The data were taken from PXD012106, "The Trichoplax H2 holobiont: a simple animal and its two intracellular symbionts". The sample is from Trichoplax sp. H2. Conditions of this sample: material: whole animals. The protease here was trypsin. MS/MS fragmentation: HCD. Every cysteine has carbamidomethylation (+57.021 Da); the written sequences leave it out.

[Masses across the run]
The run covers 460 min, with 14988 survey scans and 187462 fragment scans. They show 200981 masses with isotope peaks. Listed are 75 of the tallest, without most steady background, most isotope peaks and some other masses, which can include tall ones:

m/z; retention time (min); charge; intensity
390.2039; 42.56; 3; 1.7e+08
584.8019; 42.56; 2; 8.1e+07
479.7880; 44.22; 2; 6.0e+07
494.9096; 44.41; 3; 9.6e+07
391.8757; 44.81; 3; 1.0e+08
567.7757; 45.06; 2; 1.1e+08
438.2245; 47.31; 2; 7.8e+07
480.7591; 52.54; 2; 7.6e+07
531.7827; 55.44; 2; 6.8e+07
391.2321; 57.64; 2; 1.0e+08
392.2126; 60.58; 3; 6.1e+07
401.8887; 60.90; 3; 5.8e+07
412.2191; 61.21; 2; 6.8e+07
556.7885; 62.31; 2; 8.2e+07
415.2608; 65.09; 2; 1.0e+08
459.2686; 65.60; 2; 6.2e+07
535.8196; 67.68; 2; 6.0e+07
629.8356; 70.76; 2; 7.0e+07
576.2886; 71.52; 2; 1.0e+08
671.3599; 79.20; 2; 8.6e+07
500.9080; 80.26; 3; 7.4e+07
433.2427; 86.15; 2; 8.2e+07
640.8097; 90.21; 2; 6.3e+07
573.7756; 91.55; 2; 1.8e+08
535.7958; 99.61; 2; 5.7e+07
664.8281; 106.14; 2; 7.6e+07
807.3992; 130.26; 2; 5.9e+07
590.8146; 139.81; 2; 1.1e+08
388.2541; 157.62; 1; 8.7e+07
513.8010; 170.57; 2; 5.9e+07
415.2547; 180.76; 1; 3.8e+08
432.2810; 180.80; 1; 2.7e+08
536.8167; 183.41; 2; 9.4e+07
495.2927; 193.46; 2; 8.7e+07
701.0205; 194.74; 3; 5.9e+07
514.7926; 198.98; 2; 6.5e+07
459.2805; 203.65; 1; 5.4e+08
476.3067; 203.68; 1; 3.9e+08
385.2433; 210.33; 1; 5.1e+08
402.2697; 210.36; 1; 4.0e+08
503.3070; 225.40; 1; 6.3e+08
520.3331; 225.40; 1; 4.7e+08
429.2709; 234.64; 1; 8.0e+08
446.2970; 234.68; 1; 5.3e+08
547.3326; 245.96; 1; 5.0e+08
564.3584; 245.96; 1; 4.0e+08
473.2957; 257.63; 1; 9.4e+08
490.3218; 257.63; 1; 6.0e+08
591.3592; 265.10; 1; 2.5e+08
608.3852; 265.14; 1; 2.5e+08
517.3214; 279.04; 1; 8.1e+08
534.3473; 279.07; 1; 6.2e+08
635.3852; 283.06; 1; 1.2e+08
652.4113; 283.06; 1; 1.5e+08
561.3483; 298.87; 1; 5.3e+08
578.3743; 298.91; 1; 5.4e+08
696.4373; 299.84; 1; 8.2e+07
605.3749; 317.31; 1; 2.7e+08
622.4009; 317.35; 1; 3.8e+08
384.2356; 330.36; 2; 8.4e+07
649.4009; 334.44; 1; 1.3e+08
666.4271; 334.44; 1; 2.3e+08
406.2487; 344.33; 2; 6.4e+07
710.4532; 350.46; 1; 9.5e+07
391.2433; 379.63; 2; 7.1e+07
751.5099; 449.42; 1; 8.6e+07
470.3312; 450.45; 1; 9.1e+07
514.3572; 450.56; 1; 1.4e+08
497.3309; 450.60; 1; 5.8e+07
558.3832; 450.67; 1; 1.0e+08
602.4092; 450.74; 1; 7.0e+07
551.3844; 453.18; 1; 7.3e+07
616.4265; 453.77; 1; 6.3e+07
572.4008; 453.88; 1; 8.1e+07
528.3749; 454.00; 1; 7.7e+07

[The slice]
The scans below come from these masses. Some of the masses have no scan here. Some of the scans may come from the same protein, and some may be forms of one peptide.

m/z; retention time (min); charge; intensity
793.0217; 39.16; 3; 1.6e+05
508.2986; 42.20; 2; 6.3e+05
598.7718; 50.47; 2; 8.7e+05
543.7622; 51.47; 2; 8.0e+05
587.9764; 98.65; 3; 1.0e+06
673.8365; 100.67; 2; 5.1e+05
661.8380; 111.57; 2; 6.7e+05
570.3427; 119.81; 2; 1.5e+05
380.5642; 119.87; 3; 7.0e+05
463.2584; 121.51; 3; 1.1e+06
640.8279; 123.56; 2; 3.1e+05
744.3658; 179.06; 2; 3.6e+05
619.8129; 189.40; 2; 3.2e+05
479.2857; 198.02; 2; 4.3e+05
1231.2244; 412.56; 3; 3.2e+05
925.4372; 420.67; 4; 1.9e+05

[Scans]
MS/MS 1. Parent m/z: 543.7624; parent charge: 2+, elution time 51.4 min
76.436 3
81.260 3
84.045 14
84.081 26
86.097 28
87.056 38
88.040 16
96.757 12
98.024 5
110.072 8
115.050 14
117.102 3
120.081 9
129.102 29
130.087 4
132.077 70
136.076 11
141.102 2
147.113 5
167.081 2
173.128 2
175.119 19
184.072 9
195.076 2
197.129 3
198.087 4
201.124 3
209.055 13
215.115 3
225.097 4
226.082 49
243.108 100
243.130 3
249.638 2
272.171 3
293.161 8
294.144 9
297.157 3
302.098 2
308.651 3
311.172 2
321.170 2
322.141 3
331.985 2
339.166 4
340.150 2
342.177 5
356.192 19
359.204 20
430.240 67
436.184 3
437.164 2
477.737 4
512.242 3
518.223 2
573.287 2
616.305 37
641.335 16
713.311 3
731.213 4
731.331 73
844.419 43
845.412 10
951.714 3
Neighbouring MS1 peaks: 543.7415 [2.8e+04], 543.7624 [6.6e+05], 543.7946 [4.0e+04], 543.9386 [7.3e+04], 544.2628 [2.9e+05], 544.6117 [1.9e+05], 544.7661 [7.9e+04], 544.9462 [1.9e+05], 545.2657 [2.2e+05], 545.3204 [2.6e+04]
Assigned peaks: 175.119: y1, 359.204: y3, 430.240: y4, 616.305: y6, 731.331: y7, 844.419: y8, 243.108: b2, 356.192: b3, 342.177: y3-17, 477.737: y9-18^2, 225.097: b2-18, 226.082: b2-17, 339.166: b3-17, 87.056: a1, 215.115: a2, 302.098: internal DAD, 84.045: imm(Q-17), 86.097: imm(L/I), 88.040: imm(D)
Peptide call: NQIDADAPSR
How sure: secure
Runners-up: n/a

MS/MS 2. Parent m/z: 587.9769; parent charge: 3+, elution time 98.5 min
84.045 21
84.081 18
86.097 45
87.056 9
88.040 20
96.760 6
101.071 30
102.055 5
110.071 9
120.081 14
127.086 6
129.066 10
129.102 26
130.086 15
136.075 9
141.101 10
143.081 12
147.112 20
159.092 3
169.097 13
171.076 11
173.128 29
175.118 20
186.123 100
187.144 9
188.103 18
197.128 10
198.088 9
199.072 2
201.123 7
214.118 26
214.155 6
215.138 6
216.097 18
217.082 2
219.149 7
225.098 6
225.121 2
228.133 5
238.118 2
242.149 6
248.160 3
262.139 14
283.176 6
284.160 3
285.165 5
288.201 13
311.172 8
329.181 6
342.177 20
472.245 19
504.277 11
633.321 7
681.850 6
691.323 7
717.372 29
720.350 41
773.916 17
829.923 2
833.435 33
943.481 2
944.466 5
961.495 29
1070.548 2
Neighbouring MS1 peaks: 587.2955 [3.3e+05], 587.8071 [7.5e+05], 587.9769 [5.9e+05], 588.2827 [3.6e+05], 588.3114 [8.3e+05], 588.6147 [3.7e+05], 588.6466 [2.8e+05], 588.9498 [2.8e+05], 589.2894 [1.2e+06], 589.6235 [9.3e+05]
Assigned peaks: 147.112: y1, 262.139: y2, 691.323: y6, 681.850: y12^2, 717.372: y13^2, 773.916: y14^2, 216.097: b2, 329.181: b3, 129.102: y1-18, 130.086: y1-17, 198.088: b2-18, 199.072: b2-17, 311.172: b3-18, 87.056: a1, 188.103: a2, 242.149: internal IAG, 285.165: internal AGR, 84.045: imm(E-18), 84.081: imm(K-17), 86.097: imm(L/I), 88.040: imm(D), 102.055: imm(E), 136.075: imm(Y)
Peptide call: NTIAGRPVYVSENVDK
How sure: probable
Runners-up: n/a
Probably co-isolated: NVQLSESEIR (2+, m/z 587.81): 175.118: y1, 214.118: b2, 288.201: y2, 342.177: b3, 504.277: y4, 633.321: y5, 720.350: y6, 833.435: y7, 961.495: y8

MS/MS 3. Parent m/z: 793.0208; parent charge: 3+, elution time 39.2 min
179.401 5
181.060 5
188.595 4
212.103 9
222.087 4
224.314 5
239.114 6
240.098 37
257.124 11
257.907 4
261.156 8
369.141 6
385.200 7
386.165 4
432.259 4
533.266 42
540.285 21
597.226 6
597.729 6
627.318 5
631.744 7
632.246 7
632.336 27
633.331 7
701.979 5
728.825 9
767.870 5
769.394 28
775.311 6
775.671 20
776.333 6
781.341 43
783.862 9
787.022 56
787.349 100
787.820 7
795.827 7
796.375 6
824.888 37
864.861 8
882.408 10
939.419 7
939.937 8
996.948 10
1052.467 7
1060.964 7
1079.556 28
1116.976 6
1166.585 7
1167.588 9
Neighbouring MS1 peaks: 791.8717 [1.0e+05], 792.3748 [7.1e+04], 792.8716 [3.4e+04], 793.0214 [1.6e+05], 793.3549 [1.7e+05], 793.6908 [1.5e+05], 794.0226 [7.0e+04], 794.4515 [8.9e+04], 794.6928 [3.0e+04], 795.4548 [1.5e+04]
Assigned peaks: 261.156: y3, 533.266: y6, 632.336: y7, 769.394: y8, 385.200: y8^2, 1079.556: y11, 540.285: y11^2, 1166.585: y12, 627.318: y13^2, 767.870: y16^2, 796.375: y17^2, 824.888: y18^2, 257.124: b2, 386.165: b3, 239.114: b2-18, 240.098: b2-17, 369.141: b3-17, 597.226: b5-17, 795.827: b16-17^2, 787.022: p-17^3, 212.103: internal PN, 1167.588: y12 iso1
Peptide call: QQENNNGGGSHSSPNVHVGSQGGK picked at isotope +1
How sure: probable
Runners-up: n/a

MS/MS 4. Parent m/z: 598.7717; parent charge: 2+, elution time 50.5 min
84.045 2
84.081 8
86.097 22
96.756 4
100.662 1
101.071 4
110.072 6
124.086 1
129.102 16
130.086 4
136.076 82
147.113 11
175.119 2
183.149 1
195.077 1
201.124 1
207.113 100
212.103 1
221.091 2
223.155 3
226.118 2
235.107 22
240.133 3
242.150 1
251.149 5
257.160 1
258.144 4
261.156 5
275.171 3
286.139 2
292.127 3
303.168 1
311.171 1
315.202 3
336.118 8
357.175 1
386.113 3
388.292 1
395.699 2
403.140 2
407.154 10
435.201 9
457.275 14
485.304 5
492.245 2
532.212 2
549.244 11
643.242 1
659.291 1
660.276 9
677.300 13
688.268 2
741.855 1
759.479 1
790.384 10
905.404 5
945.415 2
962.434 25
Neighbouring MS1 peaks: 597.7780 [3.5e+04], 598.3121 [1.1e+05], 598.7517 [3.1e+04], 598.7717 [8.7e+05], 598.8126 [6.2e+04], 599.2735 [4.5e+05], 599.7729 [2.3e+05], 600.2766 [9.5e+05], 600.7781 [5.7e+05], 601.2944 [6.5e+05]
Assigned peaks: 147.113: y1, 275.171: y2, 435.201: y3, 549.244: y4, 677.300: y5, 790.384: y6, 395.699: y6^2, 905.404: y7, 962.434: y8, 235.107: b2, 292.127: b3, 407.154: b4, 129.102: y1-18, 130.086: y1-17, 257.160: y2-18, 258.144: y2-17, 532.212: y4-17, 660.276: y5-17, 945.415: y8-17, 207.113: a2, 221.091: internal YG, 242.150: internal IQ, 286.139: internal GDI, 336.118: internal YGD, 357.175: internal DIQ, 403.140: internal QNC, 84.045: imm(Q-17), 84.081: imm(K-17), 86.097: imm(L/I), 101.071: imm(Q), 136.076: imm(Y)
Peptide call: AYGDIQNCQK
How sure: secure
Runners-up: n/a

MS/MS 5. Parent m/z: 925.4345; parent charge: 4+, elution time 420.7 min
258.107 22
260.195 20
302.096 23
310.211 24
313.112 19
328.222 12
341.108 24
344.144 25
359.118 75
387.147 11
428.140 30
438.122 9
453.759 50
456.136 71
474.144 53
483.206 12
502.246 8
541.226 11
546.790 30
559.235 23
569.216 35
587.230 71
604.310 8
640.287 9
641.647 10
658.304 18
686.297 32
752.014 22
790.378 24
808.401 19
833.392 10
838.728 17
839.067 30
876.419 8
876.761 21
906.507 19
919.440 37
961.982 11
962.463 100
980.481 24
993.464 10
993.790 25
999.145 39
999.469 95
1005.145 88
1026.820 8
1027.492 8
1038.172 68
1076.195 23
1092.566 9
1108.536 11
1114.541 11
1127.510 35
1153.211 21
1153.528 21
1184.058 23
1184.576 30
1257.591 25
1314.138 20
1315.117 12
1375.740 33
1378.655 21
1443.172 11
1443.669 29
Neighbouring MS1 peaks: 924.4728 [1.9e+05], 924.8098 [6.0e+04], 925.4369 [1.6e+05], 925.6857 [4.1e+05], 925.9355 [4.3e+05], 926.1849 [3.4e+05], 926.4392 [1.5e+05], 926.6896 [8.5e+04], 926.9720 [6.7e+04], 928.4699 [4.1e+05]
Assigned peaks: none
Peptide call: unknown

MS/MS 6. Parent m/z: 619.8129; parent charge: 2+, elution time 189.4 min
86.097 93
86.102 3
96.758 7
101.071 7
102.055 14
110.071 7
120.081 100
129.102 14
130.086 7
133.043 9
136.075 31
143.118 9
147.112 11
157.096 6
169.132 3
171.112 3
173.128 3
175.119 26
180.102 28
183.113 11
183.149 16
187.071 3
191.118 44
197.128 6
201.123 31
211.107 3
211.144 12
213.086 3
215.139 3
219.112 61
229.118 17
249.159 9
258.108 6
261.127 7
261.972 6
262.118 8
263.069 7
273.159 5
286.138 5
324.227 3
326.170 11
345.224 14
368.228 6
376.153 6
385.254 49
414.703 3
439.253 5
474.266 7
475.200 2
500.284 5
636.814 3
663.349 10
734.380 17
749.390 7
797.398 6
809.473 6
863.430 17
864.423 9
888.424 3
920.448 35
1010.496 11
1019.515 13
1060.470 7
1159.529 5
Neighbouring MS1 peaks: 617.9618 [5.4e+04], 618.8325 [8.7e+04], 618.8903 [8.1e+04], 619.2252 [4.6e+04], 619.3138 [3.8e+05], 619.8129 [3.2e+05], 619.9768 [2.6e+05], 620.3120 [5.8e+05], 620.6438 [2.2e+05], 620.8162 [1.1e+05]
Assigned peaks: 175.119: y1, 345.224: y3, 474.266: y4, 749.390: y6, 863.430: y7, 1010.496: y8, 229.118: b2, 211.107: b2-18, 102.055: a1, 201.123: a2, 86.097: imm(L/I), 101.071: imm(Q), 120.081: imm(F)
Peptide call: EVFNQFEGLR
How sure: secure
Runners-up: n/a

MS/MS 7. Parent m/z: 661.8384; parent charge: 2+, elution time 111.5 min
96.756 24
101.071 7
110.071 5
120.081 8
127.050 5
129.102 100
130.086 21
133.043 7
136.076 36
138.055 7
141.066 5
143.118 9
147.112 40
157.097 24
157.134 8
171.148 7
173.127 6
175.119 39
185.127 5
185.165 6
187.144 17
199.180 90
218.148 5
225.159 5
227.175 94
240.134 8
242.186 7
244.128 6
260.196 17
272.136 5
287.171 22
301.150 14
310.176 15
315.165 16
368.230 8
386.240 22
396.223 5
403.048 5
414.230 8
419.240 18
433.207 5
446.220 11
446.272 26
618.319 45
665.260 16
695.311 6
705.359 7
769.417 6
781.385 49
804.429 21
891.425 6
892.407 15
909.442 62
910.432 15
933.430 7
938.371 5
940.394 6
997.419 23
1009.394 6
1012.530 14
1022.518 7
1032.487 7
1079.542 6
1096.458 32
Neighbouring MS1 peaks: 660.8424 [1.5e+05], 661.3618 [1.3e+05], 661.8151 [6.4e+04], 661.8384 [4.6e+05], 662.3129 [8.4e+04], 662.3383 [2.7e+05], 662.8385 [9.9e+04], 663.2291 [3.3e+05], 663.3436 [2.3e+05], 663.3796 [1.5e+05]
Assigned peaks: 175.119: y1, 446.272: y4, 618.319: y6, 781.385: y7, 909.442: y8, 1022.518: y9, 1079.542: y10, 157.097: b2, 244.128: b3, 301.150: b4, 414.230: b5, 705.359: b7, 891.425: y8-18, 892.407: y8-17, 446.220: y8-18^2, 396.223: b5-18, 129.102: a2, 386.240: a5, 315.165: internal GSGI, 101.071: imm(Q), 136.076: imm(Y)
Peptide call: VGSGIQYGDGTIR
How sure: secure
Runners-up: n/a

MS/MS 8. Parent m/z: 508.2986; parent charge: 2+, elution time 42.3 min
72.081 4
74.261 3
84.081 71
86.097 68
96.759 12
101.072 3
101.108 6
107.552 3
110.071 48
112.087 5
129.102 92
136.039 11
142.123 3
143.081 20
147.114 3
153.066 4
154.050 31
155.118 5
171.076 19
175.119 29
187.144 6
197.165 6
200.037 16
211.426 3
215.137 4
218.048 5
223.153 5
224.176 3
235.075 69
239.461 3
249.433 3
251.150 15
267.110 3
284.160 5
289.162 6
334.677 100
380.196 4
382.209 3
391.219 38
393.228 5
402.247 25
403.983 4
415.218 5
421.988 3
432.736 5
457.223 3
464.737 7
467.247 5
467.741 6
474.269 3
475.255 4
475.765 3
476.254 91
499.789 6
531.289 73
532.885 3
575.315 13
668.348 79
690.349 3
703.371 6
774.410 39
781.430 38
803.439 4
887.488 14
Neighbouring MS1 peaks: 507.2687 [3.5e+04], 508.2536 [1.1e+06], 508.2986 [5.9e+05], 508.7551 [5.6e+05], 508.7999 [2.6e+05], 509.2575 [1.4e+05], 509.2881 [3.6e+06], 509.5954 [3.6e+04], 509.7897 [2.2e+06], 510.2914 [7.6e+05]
Assigned peaks: 175.119: y1, 474.269: y4, 575.315: y5, 703.371: y6, 774.410: y7, 887.488: y8, 224.176: b2-18, 101.108: a1, 499.789: p-17^2, 72.081: imm(V), 84.081: imm(K-17), 86.097: imm(L/I), 101.072: imm(Q), 112.087: imm(R-17)
Peptide call: KLAQTVAER
How sure: secure
Runners-up: n/a
Probably co-isolated: SM(ox)IHELNR (2+, m/z 508.25): 235.075: b2, 289.162: y2, 402.247: y3, 531.289: y4, 668.348: y5, 781.430: y6

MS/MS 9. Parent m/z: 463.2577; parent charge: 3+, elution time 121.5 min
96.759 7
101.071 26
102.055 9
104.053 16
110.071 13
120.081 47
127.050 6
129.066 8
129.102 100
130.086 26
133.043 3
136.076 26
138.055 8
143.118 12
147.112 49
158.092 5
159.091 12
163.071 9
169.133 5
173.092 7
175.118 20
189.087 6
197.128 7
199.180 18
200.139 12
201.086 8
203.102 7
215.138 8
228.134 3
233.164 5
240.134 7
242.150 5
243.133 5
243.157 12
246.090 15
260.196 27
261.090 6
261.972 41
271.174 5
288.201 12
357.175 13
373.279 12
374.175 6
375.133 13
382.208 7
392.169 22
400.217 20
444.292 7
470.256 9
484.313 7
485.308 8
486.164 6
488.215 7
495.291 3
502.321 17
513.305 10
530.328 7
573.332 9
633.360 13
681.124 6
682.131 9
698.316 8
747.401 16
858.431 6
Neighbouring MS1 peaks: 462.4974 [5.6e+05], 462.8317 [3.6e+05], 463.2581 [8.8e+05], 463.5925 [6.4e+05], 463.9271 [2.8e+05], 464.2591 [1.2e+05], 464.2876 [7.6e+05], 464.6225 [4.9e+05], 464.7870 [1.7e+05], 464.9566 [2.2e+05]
Assigned peaks: none
Peptide call: unassigned

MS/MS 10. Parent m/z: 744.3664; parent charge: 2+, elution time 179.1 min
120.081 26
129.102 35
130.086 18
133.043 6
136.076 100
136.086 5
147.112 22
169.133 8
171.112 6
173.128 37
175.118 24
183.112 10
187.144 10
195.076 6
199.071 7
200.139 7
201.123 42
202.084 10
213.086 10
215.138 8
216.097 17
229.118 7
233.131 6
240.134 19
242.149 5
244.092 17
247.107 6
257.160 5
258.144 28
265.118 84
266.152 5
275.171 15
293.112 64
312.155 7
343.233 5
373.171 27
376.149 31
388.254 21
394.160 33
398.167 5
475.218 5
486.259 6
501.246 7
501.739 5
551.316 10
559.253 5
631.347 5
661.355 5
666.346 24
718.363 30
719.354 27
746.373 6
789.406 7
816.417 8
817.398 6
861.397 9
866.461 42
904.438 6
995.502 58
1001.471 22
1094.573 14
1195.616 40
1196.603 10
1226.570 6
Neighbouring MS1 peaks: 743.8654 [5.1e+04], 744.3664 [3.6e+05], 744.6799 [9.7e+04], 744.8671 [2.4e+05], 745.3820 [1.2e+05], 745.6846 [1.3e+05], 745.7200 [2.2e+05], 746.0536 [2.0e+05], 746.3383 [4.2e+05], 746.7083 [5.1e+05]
Assigned peaks: 147.112: y1, 275.171: y2, 388.254: y3, 551.316: y4, 666.346: y5, 866.461: y7, 995.502: y8, 1094.573: y9, 1195.616: y10, 293.112: b2, 394.160: b3, 129.102: y1-18, 130.086: y1-17, 257.160: y2-18, 258.144: y2-17, 376.149: b3-18, 475.218: b4-18, 265.118: a2, 173.128: internal TV-28, 183.112: internal TV-18, 201.123: internal TV, 229.118: internal VE, 242.149: internal LQ, 136.076: imm(Y)
Peptide call: YETVESIDYLQK
How sure: secure
Runners-up: n/a

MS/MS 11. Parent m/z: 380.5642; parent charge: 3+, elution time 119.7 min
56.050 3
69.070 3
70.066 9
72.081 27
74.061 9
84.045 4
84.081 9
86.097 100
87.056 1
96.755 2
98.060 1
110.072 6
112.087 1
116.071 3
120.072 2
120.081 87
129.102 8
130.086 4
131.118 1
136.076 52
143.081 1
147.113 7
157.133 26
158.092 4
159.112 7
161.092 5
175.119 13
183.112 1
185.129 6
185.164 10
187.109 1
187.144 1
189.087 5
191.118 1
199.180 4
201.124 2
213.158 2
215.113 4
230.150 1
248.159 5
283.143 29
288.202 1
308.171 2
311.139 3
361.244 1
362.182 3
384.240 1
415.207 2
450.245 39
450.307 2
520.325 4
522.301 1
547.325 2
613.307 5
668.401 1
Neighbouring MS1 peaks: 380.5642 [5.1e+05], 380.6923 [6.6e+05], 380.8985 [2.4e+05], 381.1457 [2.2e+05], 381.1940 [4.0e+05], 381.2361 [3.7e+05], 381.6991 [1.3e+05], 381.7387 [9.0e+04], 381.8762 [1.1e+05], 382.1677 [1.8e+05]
Assigned peaks: 147.113: y1, 74.061: y1^2, 248.159: y2, 361.244: y3, 668.401: y6, 384.240: y7^2, 185.129: b2, 129.102: y1-18, 130.086: y1-17, 230.150: y2-18, 116.071: y2-17^2, 157.133: a2, 308.171: internal GLH, 72.081: imm(V), 84.081: imm(K-17), 86.097: imm(L/I), 110.072: imm(H)
Peptide call: ALTSVGLHLTK
How sure: secure
Runners-up: n/a

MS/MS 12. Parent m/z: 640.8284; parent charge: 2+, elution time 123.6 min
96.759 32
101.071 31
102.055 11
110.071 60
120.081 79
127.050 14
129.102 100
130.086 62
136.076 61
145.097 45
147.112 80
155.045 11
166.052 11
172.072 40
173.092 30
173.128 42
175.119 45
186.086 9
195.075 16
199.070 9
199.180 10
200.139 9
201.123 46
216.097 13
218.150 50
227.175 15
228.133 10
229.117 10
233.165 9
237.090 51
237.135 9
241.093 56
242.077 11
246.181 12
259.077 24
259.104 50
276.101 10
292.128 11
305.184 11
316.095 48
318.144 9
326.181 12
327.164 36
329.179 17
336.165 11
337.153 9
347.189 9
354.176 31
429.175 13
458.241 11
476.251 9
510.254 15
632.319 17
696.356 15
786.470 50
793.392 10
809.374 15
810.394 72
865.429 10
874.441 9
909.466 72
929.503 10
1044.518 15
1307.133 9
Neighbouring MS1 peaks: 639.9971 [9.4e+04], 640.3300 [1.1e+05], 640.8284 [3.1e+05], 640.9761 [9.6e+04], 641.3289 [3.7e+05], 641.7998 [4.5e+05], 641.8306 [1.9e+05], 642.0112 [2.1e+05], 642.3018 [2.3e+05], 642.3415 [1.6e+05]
Assigned peaks: 147.112: y1, 218.150: y2, 347.189: y3, 510.254: y4, 696.356: y6, 810.394: y7, 909.466: y8, 172.072: b2, 259.104: b3, 129.102: y1-18, 130.086: y1-17, 200.139: y2-18, 201.123: y2-17, 329.179: y3-18, 155.045: b2-17, 241.093: b3-18, 242.077: b3-17, 354.176: b4-18, 632.319: p-17^2, 102.055: imm(E), 136.076: imm(Y)
Peptide call: GNSLVNSVYEAK
How sure: secure
Runners-up: n/a

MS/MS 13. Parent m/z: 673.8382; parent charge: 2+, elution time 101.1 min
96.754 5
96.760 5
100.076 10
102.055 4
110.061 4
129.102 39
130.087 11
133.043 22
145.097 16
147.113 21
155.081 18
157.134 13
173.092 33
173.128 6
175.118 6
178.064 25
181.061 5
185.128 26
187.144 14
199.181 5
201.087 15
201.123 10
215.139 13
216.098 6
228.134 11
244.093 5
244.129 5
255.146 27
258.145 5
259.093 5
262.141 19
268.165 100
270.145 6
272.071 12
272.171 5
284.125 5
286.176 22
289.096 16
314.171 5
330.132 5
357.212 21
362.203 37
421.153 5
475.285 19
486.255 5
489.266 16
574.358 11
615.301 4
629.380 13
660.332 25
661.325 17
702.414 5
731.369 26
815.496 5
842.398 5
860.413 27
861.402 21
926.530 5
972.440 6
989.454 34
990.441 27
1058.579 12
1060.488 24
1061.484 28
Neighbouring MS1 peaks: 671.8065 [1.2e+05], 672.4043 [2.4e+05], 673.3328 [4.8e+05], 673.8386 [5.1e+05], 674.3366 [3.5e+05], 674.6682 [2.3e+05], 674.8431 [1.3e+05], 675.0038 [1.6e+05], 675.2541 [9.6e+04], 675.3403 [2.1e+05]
Assigned peaks: 147.113: y1, 362.203: y3, 475.285: y4, 574.358: y5, 702.414: y6, 815.496: y7, 1058.579: y9, 289.096: b2, 129.102: y1-18, 130.087: y1-17, 258.145: y2-17, 926.530: y8-17, 272.071: b2-17, 133.043: a1
Peptide call: CQDQLQVISQK
How sure: secure
Runners-up: n/a

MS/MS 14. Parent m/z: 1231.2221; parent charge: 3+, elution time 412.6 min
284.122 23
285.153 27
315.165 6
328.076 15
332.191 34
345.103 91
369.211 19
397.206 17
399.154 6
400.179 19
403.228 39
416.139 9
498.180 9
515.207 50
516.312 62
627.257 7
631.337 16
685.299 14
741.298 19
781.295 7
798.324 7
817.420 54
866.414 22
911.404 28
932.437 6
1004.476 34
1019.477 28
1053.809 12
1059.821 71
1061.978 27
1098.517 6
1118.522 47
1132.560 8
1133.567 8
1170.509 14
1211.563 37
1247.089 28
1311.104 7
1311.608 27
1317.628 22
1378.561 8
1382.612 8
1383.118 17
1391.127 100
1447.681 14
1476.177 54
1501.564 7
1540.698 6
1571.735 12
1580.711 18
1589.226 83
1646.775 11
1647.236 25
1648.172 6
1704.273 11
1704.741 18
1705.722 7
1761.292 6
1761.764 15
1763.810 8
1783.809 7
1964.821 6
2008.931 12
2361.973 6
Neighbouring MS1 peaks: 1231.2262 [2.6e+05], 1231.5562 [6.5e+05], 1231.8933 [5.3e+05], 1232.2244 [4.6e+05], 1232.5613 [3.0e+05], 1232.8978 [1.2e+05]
Assigned peaks: 332.191: y3, 403.228: y4, 516.312: y5, 631.337: y6, 817.420: y7, 932.437: y8, 1019.477: y9, 1132.560: y10, 1317.628: y12, 866.414: y15^2, 1004.476: y17^2, 1061.978: y18^2, 1118.522: y19^2, 1211.563: y20^2, 1247.089: y21^2, 1311.104: y22^2, 1391.127: y23^2, 1447.681: y24^2, 1476.177: y25^2, 1540.698: y26^2, 1589.226: y27^2, 1704.273: y29^2, 1761.292: y30^2, 285.153: b3, 400.179: b4, 515.207: b5, 741.298: b7, 798.324: b8, 911.404: b9, 315.165: y3-17, 1382.612: y23-17^2, 1580.711: y27-17^2, 498.180: b5-17, 781.295: b8-17, 284.122: internal PEG, 345.103: internal NDD, 397.206: internal PEGI, 685.299: internal PEGICQ, 1133.567: y10 iso1, 1383.118: y23-17^2 iso1
Peptide call: AVNDDPEGICQAWLDFEREEGQLSDWDIANAK
How sure: secure
Runners-up: n/a

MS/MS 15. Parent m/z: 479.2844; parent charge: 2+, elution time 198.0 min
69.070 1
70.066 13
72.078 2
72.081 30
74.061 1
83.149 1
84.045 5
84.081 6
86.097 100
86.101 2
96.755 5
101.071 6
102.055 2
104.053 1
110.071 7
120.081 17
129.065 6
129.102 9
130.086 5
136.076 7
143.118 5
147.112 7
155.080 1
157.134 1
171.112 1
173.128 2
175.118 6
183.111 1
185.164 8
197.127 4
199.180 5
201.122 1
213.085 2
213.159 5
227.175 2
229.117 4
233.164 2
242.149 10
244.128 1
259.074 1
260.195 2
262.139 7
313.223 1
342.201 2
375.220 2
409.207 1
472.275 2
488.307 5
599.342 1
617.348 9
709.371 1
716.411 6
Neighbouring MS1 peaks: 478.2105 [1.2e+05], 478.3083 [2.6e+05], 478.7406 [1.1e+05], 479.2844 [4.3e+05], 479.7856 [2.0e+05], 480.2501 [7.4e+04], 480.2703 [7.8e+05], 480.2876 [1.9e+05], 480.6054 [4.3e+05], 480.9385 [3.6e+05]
Assigned peaks: 147.112: y1, 262.139: y2, 375.220: y3, 488.307: y4, 617.348: y5, 716.411: y6, 129.065: b2, 242.149: b3, 129.102: y1-18, 130.086: y1-17, 244.128: y2-18, 599.342: y5-18, 101.071: a2, 143.118: internal GL-28, 171.112: internal GL, 185.164: internal LV-28, 199.180: internal LL-28, 201.122: internal VE-28, 213.159: internal LV, 227.175: internal LL, 229.117: internal VE, 342.201: internal LVE, 72.081: imm(V), 84.045: imm(E-18), 84.081: imm(K-17), 86.097: imm(L/I), 102.055: imm(E)
Peptide call: AGLVELLDK
How sure: secure
Runners-up: n/a

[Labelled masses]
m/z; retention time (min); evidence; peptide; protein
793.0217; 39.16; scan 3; QQENNNGGGSHSSPNVHVGSQGGK picked at isotope +1; Uncharacterized protein (B3RU29)
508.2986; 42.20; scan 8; KLAQTVAER; RRM domain-containing protein (B3SDG4)
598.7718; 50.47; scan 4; AYGDIQNCQK; RRM domain-containing protein (B3SDG4)
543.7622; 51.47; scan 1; NQIDADAPSR; RRM domain-containing protein (B3SDG4)
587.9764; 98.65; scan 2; NTIAGRPVYVSENVDK; RRM domain-containing protein (B3SDG4)
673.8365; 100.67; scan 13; CQDQLQVISQK; RRM domain-containing protein (B3SDG4)
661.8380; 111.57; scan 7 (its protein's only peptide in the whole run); VGSGIQYGDGTIR; small monomeric GTPase (B3S6C9) (rests on one peptide)
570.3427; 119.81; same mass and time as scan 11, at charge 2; ALTSVGLHLTK; RRM domain-containing protein (B3SDG4)
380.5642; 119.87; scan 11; ALTSVGLHLTK; RRM domain-containing protein (B3SDG4)
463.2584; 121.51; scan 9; unknown; -
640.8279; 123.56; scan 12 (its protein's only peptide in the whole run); GNSLVNSVYEAK; Arf-GAP with coiled-coil, ANK repeat and PH domain-containing protein 2 (B3SAD5) (rests on one peptide)
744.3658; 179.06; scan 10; YETVESIDYLQK; RRM domain-containing protein (B3SDG4)
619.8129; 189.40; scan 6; EVFNQFEGLR; RRM domain-containing protein (B3SDG4)
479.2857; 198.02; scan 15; AGLVELLDK; RRM domain-containing protein (B3SDG4)
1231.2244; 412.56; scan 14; AVNDDPEGICQAWLDFEREEGQLSDWDIANAK; RRM domain-containing protein (B3SDG4)
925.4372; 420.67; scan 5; unknown; -

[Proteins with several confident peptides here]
- Scans 1, 2, 4, 6, 8, 10, 11, 13, 14 and 15: 10 peptides of RRM domain-containing protein (TRIADDRAFT_62320, B3SDG4, Trichoplax adhaerens). These scans cover residues 173-181, 217-227, 479-490, 534-543, 551-593, 624-642, 743-758 and 791-800 of its 930 residues.